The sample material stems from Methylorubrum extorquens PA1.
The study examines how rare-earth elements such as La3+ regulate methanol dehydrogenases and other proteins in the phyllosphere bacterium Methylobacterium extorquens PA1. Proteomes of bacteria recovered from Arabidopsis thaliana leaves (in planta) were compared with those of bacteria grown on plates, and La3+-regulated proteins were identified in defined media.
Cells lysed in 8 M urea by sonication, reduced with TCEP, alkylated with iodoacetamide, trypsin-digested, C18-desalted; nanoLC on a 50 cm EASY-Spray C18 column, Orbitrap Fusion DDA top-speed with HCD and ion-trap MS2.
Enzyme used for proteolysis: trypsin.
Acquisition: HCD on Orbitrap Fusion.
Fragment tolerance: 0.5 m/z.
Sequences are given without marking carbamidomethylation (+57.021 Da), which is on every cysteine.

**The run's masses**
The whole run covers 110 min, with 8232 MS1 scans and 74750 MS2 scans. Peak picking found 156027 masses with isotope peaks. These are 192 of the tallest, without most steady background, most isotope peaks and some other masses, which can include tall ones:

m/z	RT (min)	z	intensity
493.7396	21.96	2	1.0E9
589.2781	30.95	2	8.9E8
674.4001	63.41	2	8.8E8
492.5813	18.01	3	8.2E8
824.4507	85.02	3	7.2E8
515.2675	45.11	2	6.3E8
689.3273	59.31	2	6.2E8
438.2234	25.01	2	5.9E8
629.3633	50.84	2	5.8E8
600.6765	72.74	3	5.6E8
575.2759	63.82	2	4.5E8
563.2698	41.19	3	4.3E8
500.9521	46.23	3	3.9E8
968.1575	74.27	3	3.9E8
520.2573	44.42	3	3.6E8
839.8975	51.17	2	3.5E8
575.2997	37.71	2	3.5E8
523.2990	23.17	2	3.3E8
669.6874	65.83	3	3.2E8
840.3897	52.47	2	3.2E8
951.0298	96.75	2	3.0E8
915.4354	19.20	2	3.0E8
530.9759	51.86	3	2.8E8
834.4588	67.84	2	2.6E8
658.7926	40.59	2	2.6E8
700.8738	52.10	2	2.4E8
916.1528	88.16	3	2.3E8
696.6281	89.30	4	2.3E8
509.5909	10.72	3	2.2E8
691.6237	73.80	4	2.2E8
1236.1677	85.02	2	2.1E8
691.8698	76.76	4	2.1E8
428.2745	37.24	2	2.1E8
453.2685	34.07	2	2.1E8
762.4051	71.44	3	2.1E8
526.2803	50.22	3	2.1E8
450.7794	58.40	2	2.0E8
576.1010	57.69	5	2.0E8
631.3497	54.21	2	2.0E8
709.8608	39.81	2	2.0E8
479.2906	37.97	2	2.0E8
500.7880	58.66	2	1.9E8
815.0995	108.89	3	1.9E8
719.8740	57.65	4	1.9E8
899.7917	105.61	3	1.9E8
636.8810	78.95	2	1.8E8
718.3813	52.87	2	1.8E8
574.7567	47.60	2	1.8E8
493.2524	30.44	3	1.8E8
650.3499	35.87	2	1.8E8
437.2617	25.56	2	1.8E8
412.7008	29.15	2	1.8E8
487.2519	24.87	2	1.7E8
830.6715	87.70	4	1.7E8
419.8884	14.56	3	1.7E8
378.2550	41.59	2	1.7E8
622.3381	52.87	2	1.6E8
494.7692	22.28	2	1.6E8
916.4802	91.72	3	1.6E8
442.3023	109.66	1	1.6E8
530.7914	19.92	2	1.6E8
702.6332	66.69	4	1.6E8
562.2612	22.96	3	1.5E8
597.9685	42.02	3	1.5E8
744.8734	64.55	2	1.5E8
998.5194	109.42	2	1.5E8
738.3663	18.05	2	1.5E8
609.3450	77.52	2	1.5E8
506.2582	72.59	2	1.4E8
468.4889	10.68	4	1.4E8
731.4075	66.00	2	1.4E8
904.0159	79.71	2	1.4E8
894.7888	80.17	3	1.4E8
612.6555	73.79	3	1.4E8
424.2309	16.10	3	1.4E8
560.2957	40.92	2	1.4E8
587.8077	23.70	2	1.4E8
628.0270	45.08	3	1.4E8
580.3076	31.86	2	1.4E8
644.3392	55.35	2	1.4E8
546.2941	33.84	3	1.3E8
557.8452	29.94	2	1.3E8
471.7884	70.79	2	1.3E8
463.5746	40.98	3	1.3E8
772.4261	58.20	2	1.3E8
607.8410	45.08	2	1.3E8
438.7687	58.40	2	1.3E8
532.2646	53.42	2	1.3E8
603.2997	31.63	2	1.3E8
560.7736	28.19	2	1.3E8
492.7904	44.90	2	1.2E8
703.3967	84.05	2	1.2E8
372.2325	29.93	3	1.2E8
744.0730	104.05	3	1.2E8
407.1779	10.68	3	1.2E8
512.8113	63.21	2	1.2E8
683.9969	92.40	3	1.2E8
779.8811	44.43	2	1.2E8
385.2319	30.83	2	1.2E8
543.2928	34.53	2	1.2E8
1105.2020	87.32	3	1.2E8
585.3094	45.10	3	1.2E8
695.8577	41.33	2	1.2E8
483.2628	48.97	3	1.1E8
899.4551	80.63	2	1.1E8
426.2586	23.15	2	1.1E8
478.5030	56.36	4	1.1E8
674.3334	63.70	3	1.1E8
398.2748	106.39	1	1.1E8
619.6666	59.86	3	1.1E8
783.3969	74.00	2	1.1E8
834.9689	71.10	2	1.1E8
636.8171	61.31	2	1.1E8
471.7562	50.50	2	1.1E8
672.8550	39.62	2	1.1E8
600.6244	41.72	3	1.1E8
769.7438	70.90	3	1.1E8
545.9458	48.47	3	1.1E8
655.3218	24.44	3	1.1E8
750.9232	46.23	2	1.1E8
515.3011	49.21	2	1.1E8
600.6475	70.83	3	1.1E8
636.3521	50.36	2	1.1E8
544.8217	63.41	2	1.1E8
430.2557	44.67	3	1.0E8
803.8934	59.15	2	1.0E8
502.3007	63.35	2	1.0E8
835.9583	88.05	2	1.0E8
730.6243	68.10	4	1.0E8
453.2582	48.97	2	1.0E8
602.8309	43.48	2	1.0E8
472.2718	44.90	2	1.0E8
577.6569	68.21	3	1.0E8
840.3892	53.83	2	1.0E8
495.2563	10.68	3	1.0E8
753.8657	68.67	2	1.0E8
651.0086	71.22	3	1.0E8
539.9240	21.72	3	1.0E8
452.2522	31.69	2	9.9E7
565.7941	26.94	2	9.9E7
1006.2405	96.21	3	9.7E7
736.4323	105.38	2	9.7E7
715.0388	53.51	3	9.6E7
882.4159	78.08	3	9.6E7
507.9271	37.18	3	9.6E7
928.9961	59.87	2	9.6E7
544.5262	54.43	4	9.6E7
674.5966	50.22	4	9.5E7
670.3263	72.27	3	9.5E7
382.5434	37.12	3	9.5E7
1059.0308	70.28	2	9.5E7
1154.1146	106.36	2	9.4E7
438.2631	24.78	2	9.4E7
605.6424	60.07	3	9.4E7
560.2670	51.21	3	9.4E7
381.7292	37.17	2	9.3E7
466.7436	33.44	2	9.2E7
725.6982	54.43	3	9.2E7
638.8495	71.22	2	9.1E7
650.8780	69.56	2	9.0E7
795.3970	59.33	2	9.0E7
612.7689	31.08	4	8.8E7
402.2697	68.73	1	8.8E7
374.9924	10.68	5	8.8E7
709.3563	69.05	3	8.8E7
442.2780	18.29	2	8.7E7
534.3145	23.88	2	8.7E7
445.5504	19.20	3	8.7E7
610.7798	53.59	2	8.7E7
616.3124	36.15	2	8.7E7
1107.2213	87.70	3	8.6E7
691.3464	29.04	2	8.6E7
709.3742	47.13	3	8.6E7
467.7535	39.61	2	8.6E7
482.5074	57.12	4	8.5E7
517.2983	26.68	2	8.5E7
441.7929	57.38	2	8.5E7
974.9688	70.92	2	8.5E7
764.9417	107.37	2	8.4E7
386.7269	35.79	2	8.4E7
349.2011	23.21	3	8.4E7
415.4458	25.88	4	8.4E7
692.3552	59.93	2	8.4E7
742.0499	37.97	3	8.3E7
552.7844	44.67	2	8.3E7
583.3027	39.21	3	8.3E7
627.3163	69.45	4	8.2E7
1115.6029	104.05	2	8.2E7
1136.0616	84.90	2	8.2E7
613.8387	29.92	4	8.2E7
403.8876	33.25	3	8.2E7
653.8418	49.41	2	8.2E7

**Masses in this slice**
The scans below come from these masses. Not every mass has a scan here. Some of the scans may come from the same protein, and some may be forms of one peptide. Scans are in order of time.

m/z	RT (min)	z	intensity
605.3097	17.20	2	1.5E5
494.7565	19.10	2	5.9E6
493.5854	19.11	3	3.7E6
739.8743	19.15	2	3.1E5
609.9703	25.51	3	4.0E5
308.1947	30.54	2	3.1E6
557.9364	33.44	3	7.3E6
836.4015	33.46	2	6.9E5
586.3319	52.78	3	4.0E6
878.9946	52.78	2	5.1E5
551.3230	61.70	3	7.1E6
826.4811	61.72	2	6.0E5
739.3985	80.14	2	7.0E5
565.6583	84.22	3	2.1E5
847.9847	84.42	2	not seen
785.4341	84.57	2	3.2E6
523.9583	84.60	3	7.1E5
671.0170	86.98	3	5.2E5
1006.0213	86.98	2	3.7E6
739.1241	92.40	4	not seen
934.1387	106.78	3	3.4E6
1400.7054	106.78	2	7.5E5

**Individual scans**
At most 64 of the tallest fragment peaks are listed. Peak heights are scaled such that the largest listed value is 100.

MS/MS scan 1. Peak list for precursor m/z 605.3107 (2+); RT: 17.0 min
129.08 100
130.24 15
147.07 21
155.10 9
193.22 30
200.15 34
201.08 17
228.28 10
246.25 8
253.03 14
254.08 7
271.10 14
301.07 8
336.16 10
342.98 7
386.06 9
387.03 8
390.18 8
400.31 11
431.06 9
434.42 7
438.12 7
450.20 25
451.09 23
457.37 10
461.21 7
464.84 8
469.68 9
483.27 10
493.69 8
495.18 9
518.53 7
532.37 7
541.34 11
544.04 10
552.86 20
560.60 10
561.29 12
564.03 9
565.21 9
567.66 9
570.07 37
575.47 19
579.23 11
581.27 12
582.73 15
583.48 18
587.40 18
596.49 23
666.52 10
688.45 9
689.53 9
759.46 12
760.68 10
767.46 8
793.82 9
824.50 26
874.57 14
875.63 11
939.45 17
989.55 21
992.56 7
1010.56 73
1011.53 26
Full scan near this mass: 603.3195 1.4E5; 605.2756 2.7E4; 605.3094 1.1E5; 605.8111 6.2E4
Candidate sequences:
* AKAN[Deamidated]GTTDGFVK (0.99)
Source protein: Dihydrolipoyl dehydrogenase (lpd, A0A2N9AUD6, Methylorubrum extorquens)
Interpreted peaks: 147.07 y1 | 246.25 y2 | 450.20 y4 | 666.52 y6 | 767.46 y7 | 824.50 y8 | 939.45 y9 | 1010.56 y10 | 570.07 y11++ | 200.15 b2 | 271.10 b3 | 386.06 b4 | 532.37 b11++ | 129.08 y1-H2O | 228.28 y2-H2O | 461.21 y9-H2O++ | 992.56 y10-H2O | 253.03 b3-H2O | 596.49 precursor-H2O++ | 1011.53 y10 isotope

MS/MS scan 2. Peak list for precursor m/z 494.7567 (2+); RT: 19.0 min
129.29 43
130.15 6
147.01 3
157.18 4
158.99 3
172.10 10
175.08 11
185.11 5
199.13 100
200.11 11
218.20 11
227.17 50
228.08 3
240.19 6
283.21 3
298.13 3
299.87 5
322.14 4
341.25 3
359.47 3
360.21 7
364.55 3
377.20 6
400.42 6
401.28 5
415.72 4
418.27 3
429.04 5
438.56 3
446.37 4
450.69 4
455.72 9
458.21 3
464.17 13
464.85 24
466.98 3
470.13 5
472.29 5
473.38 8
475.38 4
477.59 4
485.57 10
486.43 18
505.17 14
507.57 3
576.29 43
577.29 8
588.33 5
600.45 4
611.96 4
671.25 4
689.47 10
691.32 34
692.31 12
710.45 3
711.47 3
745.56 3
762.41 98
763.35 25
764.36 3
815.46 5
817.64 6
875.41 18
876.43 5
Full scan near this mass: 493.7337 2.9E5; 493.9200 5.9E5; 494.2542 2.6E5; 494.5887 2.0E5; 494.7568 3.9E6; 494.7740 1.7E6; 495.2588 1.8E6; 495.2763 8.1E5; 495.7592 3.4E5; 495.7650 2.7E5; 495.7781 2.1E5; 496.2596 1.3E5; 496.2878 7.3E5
Candidate sequences:
* ILADAQSDR (0.99)
Source protein: Dihydrolipoyl dehydrogenase (lpd, A0A2N9AUD6, Methylorubrum extorquens)
Interpreted peaks: 175.08 y1 | 377.20 y3 | 505.17 y4 | 576.29 y5 | 691.32 y6 | 762.41 y7 | 875.41 y8 | 227.17 b2 | 298.13 b3 | 157.18 y1-H2O | 360.21 y3-NH3 | 199.13 a2 | 485.57 precursor-H2O++ | 577.29 y5 isotope | 692.31 y6 isotope | 763.35 y7 isotope | 876.43 y8 isotope

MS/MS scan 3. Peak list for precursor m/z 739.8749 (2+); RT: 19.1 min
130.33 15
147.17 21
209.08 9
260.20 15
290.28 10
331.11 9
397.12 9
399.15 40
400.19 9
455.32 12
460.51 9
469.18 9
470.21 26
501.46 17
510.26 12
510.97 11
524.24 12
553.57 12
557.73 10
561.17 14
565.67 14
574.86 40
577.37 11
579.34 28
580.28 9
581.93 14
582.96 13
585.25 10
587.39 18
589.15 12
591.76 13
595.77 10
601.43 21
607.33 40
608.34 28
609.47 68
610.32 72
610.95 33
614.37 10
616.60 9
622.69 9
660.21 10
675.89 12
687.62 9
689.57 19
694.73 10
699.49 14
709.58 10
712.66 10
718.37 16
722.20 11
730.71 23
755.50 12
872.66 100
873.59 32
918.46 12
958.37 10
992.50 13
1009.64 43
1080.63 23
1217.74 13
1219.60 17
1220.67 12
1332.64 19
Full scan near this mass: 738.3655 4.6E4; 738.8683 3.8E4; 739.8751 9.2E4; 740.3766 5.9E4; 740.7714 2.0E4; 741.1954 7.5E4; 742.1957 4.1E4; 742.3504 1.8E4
Candidate sequences:
* TCHAHPTLTEAIK (0.99)
Source protein: Dihydrolipoyl dehydrogenase (lpd, A0A2N9AUD6, Methylorubrum extorquens)
Interpreted peaks: 147.17 y1 | 260.20 y2 | 872.66 y8 | 1009.64 y9 | 1080.63 y10 | 1217.74 y11 | 609.47 y11++ | 689.57 y12++ | 399.15 b3 | 470.21 b4 | 607.33 b5 | 918.46 b8 | 574.86 b10++ | 1219.60 b11 | 610.32 b11++ | 1332.64 b12 | 579.34 a5 | 400.19 b3 isotope | 873.59 y8 isotope | 1220.67 b11 isotope

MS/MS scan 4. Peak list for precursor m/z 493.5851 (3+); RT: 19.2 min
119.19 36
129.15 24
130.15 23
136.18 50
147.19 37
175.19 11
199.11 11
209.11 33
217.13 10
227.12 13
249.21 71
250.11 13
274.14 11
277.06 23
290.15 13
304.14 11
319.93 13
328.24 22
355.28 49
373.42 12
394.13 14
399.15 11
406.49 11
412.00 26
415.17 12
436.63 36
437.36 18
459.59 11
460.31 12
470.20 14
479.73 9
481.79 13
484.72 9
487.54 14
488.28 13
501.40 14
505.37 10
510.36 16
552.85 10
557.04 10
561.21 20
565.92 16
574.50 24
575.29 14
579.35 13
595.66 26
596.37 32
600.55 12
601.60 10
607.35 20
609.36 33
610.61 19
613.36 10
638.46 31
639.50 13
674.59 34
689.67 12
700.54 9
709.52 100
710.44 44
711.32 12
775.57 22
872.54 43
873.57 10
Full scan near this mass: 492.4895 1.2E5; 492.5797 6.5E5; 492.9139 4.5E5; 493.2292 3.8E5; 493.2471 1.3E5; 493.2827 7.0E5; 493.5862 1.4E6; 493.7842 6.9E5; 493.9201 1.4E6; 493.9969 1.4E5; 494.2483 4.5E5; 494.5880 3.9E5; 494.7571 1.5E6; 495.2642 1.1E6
Same neutral mass as scan 3, at another charge and at about the same time. The peaks in common include that scan's b3, b4, b5, b11++, y1, y8, y11++ and y12++.
Candidate sequences:
* TCHAHPTLTEAIK (0.99)
Source protein: Dihydrolipoyl dehydrogenase (lpd, A0A2N9AUD6, Methylorubrum extorquens)
Interpreted peaks: 147.19 y1 | 460.31 y4 | 674.59 y6 | 775.57 y7 | 872.54 y8 | 436.63 y8++ | 505.37 y9++ | 609.36 y11++ | 689.67 y12++ | 399.15 b3 | 470.20 b4 | 607.35 b5 | 510.36 b9++ | 610.61 b11++ | 129.15 y1-H2O | 579.35 a5 | 873.57 y8 isotope

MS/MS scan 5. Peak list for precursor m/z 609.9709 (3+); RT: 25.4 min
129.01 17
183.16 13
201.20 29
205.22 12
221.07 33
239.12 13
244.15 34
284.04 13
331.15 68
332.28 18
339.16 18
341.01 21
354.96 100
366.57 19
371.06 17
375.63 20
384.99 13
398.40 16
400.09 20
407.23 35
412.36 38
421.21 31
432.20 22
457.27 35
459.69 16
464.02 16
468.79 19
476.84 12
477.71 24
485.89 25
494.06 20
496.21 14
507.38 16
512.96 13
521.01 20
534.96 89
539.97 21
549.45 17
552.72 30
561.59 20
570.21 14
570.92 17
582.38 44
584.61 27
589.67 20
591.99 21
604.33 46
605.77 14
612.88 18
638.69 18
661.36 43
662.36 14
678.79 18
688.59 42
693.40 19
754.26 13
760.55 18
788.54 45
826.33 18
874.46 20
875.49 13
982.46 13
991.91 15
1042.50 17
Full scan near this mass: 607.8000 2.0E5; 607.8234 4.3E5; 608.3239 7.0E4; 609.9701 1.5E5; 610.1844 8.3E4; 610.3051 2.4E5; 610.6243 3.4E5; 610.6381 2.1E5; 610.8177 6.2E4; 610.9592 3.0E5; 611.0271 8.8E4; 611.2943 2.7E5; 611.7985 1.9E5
Candidate sequences:
* RATHGGTCLNVGCIPSK (0.90)
Source protein: Dihydrolipoyl dehydrogenase (lpd, A0A2N9AUD6, Methylorubrum extorquens)
Interpreted peaks: 331.15 y3 | 604.33 y5 | 661.36 y6 | 760.55 y7 | 874.46 y8 | 421.21 b8++ | 477.71 b9++ | 534.96 b10++ | 584.61 b11++ | 612.88 b12++ | 412.36 b8-H2O++ | 662.36 y6 isotope | 875.49 y8 isotope

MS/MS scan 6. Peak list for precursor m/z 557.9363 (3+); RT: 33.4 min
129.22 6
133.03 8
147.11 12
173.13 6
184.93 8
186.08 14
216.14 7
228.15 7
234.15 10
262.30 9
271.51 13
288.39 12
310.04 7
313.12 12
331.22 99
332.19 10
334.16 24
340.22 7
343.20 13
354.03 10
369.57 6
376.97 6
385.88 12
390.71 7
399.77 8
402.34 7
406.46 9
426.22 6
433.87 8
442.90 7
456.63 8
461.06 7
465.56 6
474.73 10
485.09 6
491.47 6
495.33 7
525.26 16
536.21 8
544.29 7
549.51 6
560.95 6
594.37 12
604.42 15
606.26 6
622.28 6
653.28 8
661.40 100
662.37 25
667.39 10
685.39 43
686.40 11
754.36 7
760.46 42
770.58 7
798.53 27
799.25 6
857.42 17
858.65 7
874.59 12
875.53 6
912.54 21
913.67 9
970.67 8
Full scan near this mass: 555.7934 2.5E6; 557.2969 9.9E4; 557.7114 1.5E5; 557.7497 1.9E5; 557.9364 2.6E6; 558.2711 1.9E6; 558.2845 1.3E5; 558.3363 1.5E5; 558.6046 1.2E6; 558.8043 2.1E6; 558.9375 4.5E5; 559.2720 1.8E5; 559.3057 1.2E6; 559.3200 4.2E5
Against scan 5, this peptide measures about 156.10 Da lighter. The peaks in common include that scan's y3, y5, y6, y7 and y8. Shifted by that mass, divided by the ion's charge: that scan's b8++ to 343.20 (b7++ here), b9++ to 399.77 (b8++ here).
Candidate sequences:
* ATHGGTCLNVGCIPSK (0.99)
Source protein: Dihydrolipoyl dehydrogenase (lpd, A0A2N9AUD6, Methylorubrum extorquens)
Interpreted peaks: 147.11 y1 | 234.15 y2 | 331.22 y3 | 604.42 y5 | 661.40 y6 | 760.46 y7 | 874.59 y8 | 173.13 b2 | 525.26 b6 | 685.39 b7 | 343.20 b7++ | 798.53 b8 | 399.77 b8++ | 912.54 b9 | 129.22 y1-H2O | 216.14 y2-H2O | 667.39 b7-H2O | 662.37 y6 isotope | 686.40 b7 isotope | 875.53 y8 isotope | 913.67 b9 isotope

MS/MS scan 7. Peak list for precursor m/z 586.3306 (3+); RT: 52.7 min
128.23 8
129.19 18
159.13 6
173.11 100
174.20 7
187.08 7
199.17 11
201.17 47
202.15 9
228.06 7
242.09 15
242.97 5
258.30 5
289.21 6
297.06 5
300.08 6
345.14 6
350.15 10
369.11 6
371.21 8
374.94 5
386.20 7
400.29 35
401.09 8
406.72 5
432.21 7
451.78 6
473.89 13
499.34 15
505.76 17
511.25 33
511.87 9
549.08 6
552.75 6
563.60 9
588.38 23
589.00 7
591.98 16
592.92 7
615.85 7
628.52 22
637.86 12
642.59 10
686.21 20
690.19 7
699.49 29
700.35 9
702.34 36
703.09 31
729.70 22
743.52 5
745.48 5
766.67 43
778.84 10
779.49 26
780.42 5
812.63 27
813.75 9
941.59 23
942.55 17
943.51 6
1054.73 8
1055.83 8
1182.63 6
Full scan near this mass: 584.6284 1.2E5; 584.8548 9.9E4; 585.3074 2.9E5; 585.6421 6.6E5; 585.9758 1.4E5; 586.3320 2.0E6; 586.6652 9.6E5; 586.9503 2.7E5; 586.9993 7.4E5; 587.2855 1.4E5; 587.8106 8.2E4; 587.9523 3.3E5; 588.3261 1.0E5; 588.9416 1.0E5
Candidate sequences:
* TVVSSTGALELAEVPKR (0.99)
Source protein: Dihydrolipoyl dehydrogenase (lpd, A0A2N9AUD6, Methylorubrum extorquens)
Interpreted peaks: 400.29 y3 | 499.34 y4 | 628.52 y5 | 699.49 y6 | 350.15 y6++ | 812.63 y7 | 406.72 y7++ | 941.59 y8 | 1054.73 y9 | 563.60 y10++ | 1182.63 y11 | 591.98 y11++ | 642.59 y12++ | 686.21 y13++ | 729.70 y14++ | 778.84 y15++ | 201.17 b2 | 173.11 a2 | 700.35 y6 isotope | 813.75 y7 isotope | 942.55 y8 isotope

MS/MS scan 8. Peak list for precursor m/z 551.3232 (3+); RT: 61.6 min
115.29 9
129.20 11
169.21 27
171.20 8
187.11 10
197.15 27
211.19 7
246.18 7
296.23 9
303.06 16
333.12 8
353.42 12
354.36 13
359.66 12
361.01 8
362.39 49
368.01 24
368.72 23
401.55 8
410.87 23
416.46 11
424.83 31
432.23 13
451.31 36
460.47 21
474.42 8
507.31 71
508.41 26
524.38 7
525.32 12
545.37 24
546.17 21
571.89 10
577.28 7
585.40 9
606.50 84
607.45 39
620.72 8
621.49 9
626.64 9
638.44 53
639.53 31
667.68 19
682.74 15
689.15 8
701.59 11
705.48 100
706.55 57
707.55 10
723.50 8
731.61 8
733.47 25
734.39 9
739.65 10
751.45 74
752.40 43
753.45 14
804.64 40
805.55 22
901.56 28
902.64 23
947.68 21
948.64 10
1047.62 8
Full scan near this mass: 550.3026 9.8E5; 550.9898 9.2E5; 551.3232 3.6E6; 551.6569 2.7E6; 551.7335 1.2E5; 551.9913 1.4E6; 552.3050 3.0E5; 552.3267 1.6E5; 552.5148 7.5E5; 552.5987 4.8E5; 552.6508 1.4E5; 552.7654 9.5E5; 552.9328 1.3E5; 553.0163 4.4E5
Candidate sequences:
* ITAHTNLPVVVGFGVK (0.99)
Source protein: Tryptophan synthase alpha chain (trpA, A9VWE9, Methylorubrum extorquens)
Interpreted peaks: 246.18 y2 | 507.31 y5 | 606.50 y6 | 705.48 y7 | 353.42 y7++ | 804.64 y8 | 901.56 y9 | 451.31 y9++ | 524.38 b5 | 638.44 b6 | 751.45 b7 | 424.83 b8++ | 947.68 b9 | 474.42 b9++ | 197.15 b2-H2O | 733.47 b7-H2O | 187.11 a2 | 723.50 a7 | 545.37 precursor-H2O+++ | 508.41 y5 isotope | 607.45 y6 isotope | 706.55 y7 isotope | 752.40 b7 isotope | 805.55 y8 isotope | 948.64 b9 isotope

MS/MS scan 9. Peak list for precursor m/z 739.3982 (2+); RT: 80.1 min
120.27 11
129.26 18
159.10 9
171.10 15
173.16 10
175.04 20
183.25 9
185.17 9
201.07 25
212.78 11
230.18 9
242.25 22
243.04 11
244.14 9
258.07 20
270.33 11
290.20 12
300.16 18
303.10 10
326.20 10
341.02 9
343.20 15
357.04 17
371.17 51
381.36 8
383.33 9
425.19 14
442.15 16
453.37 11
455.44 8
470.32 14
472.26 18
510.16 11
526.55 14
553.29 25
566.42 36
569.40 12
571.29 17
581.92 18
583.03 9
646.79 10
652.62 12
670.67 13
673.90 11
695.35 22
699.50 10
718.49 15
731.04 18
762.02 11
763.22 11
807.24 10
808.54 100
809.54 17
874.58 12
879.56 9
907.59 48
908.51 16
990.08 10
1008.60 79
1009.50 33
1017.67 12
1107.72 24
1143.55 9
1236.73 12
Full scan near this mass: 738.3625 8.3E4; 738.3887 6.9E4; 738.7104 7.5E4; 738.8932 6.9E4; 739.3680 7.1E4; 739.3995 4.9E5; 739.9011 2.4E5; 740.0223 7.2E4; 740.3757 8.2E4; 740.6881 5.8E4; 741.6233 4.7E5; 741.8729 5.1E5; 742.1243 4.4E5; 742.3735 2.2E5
Candidate sequences:
* LGAEVTVIEYLDR (0.99)
Source protein: Dihydrolipoyl dehydrogenase (lpd, A0A2N9AUD6, Methylorubrum extorquens)
Interpreted peaks: 175.04 y1 | 290.20 y2 | 566.42 y4 | 695.35 y5 | 808.54 y6 | 907.59 y7 | 1008.60 y8 | 1107.72 y9 | 1236.73 y10 | 171.10 b2 | 242.25 b3 | 371.17 b4 | 470.32 b5 | 571.29 b6 | 553.29 b6-H2O | 343.20 a4 | 809.54 y6 isotope | 908.51 y7 isotope | 1009.50 y8 isotope

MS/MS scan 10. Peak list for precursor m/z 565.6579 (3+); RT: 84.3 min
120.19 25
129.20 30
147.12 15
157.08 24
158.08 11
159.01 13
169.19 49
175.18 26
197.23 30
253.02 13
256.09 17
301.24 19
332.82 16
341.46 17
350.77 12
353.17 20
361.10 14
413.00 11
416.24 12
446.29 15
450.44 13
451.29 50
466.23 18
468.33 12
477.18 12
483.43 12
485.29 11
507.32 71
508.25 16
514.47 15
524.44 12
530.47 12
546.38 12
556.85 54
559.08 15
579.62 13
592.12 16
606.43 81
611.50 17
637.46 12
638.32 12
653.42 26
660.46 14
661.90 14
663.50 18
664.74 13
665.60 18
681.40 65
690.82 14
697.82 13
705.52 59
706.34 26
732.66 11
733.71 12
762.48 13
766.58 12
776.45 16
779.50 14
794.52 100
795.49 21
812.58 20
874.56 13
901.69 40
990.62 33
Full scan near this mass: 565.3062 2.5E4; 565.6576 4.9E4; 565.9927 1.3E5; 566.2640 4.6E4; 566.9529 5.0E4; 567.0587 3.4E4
Candidate sequences:
* [Carbamyl]-ITAHTNLPVVVGFGVK (0.45)
Source protein: Tryptophan synthase alpha chain (trpA, A9VWE9, Methylorubrum extorquens), if the peptide is right
Interpreted peaks: 147.12 y1 | 507.32 y5 | 606.43 y6 | 705.52 y7 | 901.69 y9 | 451.29 y9++ | 157.08 b1 | 466.23 b4 | 681.40 b6 | 341.46 b6++ | 794.52 b7 | 446.29 b8++ | 990.62 b9 | 776.45 b7-H2O | 301.24 a3 | 653.42 a6 | 129.20 a1 or y1-H2O | 120.19 imm. F | 508.25 y5 isotope | 706.34 y7 isotope | 795.49 b7 isotope

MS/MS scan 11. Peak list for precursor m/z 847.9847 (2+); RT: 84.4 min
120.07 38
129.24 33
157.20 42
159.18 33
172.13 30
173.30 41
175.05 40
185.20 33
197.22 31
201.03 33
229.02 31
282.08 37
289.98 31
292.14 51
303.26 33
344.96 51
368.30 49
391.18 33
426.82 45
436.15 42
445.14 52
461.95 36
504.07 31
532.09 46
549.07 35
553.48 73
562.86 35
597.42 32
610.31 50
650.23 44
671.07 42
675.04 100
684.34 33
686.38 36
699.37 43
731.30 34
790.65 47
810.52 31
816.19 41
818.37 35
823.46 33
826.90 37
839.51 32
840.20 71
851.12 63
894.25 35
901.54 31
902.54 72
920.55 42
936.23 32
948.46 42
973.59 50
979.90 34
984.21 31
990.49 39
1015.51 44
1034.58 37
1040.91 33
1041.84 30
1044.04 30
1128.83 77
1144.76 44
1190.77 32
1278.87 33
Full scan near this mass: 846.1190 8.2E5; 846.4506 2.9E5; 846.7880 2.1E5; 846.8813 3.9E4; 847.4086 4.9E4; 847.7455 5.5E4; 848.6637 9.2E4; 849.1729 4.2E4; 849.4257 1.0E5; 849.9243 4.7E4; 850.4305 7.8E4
Candidate sequences: no confident match

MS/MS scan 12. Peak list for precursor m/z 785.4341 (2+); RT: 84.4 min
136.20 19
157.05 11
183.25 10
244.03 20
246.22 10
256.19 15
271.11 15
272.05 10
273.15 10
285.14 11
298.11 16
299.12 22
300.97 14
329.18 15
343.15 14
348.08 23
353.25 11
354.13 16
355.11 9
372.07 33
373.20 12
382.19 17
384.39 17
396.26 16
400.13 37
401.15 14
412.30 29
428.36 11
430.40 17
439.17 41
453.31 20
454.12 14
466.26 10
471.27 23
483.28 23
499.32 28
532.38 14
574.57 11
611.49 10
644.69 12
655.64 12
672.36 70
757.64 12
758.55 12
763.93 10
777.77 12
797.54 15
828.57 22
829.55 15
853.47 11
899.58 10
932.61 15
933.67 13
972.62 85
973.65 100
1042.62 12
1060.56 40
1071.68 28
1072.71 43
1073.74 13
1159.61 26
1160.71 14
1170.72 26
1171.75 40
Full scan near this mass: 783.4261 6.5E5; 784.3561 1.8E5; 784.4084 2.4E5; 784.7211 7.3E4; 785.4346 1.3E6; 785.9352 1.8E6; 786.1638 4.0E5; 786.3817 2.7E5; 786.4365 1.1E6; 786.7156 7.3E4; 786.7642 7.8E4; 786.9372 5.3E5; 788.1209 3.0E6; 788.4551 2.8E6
Candidate sequences:
* GADGVVVGSALVDALAR (0.99)
Source protein: Tryptophan synthase alpha chain (trpA, A9VWE9, Methylorubrum extorquens)
Interpreted peaks: 246.22 y2 | 430.40 y4 | 757.64 y7 | 828.57 y8 | 972.62 y10 | 1071.68 y11 | 1170.72 y12 | 244.03 b3 | 400.13 b5 | 499.32 b6 | 412.30 y4-H2O | 382.19 b5-H2O | 273.15 a4 | 471.27 a6 | 401.15 b5 isotope

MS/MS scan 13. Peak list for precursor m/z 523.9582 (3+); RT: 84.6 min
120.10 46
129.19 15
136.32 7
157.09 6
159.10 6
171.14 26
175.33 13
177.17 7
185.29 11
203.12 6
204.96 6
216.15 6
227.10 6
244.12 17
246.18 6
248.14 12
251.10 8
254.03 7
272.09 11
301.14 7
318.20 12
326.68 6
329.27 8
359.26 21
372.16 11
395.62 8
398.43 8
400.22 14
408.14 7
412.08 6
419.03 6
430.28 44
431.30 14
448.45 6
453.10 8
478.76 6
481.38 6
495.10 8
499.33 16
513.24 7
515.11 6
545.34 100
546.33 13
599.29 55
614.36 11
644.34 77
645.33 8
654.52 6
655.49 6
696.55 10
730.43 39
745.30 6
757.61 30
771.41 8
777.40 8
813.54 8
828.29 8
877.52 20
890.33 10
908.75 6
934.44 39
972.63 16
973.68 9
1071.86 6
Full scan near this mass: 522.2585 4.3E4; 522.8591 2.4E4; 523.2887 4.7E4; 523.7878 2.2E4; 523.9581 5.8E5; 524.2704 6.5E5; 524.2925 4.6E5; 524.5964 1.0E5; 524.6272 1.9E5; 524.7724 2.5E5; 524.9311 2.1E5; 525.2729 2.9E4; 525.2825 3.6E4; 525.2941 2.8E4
Same neutral mass as scan 12, at another charge and at about the same time. Recurring here: scan 12's b3, b5, b6, y2, y4 and y10.
Candidate sequences:
* GADGVVVGSALVDALAR (0.99)
Source protein: Tryptophan synthase alpha chain (trpA, A9VWE9, Methylorubrum extorquens)
Interpreted peaks: 175.33 y1 | 246.18 y2 | 359.26 y3 | 430.28 y4 | 545.34 y5 | 644.34 y6 | 972.63 y10 | 129.19 b2 | 244.12 b3 | 301.14 b4 | 400.22 b5 | 499.33 b6 | 813.54 b10 | 513.24 b12++ | 157.09 y1-H2O | 398.43 b10-H2O++ | 216.15 a3 | 372.16 b9++ or a5 | 431.30 y4 isotope | 546.33 y5 isotope | 645.33 y6 isotope | 973.68 y10 isotope

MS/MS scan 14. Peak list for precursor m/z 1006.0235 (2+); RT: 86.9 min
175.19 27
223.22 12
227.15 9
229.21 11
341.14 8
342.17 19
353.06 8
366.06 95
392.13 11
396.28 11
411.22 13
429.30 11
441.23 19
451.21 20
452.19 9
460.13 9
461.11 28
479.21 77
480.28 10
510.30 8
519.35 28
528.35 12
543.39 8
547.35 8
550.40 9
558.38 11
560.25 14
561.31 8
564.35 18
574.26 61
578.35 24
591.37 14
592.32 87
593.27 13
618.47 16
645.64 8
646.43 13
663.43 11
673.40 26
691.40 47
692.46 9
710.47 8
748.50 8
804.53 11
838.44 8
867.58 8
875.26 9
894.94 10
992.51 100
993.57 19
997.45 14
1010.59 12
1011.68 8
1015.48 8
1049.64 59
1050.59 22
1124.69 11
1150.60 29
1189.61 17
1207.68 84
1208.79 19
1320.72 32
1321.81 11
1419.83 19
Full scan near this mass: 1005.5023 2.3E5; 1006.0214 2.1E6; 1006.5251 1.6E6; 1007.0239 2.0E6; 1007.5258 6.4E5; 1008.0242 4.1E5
Candidate sequences:
* SYDLIVIGTGPGGYVCAIR (0.99)
Source protein: Dihydrolipoyl dehydrogenase (lpd, A0A2N9AUD6, Methylorubrum extorquens)
Interpreted peaks: 175.19 y1 | 519.35 y4 | 618.47 y5 | 838.44 y7 | 992.51 y9 | 1049.64 y10 | 1150.60 y11 | 1207.68 y12 | 1320.72 y13 | 1419.83 y14 | 710.47 y14++ | 366.06 b3 | 479.21 b4 | 592.32 b5 | 691.40 b6 | 804.53 b7 | 510.30 b10++ | 342.17 y3-NH3 | 1189.61 y12-H2O | 574.26 b5-H2O | 673.40 b6-H2O | 223.22 a2 | 451.21 a4 | 564.35 a5 | 663.43 a6 | 480.28 b4 isotope | 593.27 b5 isotope | 692.46 b6 isotope | 993.57 y9 isotope | 1050.59 y10 isotope | 1208.79 y12 isotope | 1321.81 y13 isotope

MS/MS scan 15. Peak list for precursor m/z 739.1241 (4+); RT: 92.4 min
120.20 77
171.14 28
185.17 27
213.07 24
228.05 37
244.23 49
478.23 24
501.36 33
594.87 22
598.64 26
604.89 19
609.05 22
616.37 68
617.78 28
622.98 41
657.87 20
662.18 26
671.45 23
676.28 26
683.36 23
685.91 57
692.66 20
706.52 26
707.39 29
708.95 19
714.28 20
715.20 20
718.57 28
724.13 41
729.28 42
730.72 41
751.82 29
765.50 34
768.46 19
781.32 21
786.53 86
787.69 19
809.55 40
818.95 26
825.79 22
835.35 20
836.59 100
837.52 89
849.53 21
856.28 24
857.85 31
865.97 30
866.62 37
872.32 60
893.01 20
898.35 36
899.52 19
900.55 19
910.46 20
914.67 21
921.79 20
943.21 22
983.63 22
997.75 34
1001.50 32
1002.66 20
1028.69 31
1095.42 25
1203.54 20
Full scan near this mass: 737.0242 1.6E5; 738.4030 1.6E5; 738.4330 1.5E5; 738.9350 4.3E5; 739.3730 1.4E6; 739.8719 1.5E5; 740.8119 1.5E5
Candidate sequences:
* [Carbamyl]-ALLHASEAFEEANKHFSELGIDVGTPK (0.70)
Source protein: Dihydrolipoyl dehydrogenase (lpd, A0A2N9AUD6, Methylorubrum extorquens), if the peptide is right
Interpreted peaks: 244.23 y2 | 501.36 y5 | 616.37 y6 | 729.28 y7 | 786.53 y8 | 1028.69 y10 | 921.79 y17++ | 657.87 y18+++ | 1095.42 y20++ | 730.72 y20+++ | 1203.54 y22++ | 228.05 b2 | 478.23 b4 | 765.50 b7 | 836.59 b8 | 983.63 b9 | 714.28 b13++ | 685.91 b18+++ | 768.46 y8-H2O | 120.20 imm. F | 787.69 y8 isotope

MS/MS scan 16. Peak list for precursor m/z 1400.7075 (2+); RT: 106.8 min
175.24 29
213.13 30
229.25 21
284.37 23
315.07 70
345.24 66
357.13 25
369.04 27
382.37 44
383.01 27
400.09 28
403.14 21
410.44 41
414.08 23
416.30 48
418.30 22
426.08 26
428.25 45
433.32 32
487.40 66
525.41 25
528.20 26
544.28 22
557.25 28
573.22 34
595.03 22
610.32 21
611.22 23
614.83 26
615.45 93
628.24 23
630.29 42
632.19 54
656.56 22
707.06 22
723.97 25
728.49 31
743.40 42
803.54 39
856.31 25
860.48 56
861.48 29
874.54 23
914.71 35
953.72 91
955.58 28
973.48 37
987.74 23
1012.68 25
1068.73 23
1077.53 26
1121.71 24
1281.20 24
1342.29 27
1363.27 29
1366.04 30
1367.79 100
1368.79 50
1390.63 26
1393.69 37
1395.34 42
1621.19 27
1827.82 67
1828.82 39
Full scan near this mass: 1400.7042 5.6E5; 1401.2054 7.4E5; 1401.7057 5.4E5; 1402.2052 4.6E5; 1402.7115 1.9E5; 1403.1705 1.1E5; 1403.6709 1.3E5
Candidate sequences:
* AGADIVEFGLPFTDPMADGPAIQAAGLR (0.99)
Source protein: Tryptophan synthase alpha chain (trpA, A9VWE9, Methylorubrum extorquens)
Interpreted peaks: 175.24 y1 | 345.24 y3 | 416.30 y4 | 487.40 y5 | 615.45 y6 | 728.49 y7 | 953.72 y10 | 1068.73 y11 | 1367.79 y14 | 1827.82 y18 | 914.71 y18++ | 315.07 b4 | 428.25 b5 | 656.56 b7 | 803.54 b8 | 860.48 b9 | 973.48 b10 | 1121.71 y12-H2O | 955.58 b10-H2O | 861.48 b9 isotope | 1368.79 y14 isotope | 1828.82 y18 isotope

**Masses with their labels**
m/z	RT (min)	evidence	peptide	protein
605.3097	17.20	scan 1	AKAN[Deamidated]GTTDGFVK	lpd
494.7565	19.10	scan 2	ILADAQSDR	lpd
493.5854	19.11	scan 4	TCHAHPTLTEAIK	lpd
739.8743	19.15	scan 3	TCHAHPTLTEAIK	lpd
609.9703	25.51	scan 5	RATHGGTCLNVGCIPSK	lpd
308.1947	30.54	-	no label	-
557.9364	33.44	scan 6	ATHGGTCLNVGCIPSK	lpd
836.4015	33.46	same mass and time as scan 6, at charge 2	ATHGGTCLNVGCIPSK	lpd
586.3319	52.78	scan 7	TVVSSTGALELAEVPKR	lpd
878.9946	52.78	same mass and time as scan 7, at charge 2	TVVSSTGALELAEVPKR	lpd
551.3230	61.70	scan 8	ITAHTNLPVVVGFGVK	trpA
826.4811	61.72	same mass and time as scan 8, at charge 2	ITAHTNLPVVVGFGVK	trpA
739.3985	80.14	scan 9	LGAEVTVIEYLDR	lpd
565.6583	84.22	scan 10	[Carbamyl]-ITAHTNLPVVVGFGVK (only a guess)	trpA, if the peptide is right
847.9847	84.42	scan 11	no label	-
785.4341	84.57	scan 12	GADGVVVGSALVDALAR	trpA
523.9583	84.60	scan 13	GADGVVVGSALVDALAR	trpA
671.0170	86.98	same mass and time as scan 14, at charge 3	SYDLIVIGTGPGGYVCAIR	lpd
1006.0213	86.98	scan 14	SYDLIVIGTGPGGYVCAIR	lpd
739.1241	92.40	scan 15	[Carbamyl]-ALLHASEAFEEANKHFSELGIDVGTPK (uncertain)	lpd, if the peptide is right
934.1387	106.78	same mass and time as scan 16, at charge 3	AGADIVEFGLPFTDPMADGPAIQAAGLR	trpA
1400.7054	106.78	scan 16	AGADIVEFGLPFTDPMADGPAIQAAGLR	trpA

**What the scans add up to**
- Scans 1, 2, 3, 4, 5, 6, 7, 9 and 14: 8 peptides of Dihydrolipoyl dehydrogenase (lpd, A0A2N9AUD6, Methylorubrum extorquens). These scans cover residues 2-20, 34-50, 159-175, 195-207, 388-408 and 442-454 of its 467 residues. Scan 15 may belong here too.
- Scans 8, 12, 13 and 16: 3 peptides of Tryptophan synthase alpha chain (trpA, A9VWE9, Methylorubrum extorquens). These scans cover residues 44-71, 201-216 and 227-243 of its 280 residues. Scan 10 may belong here too.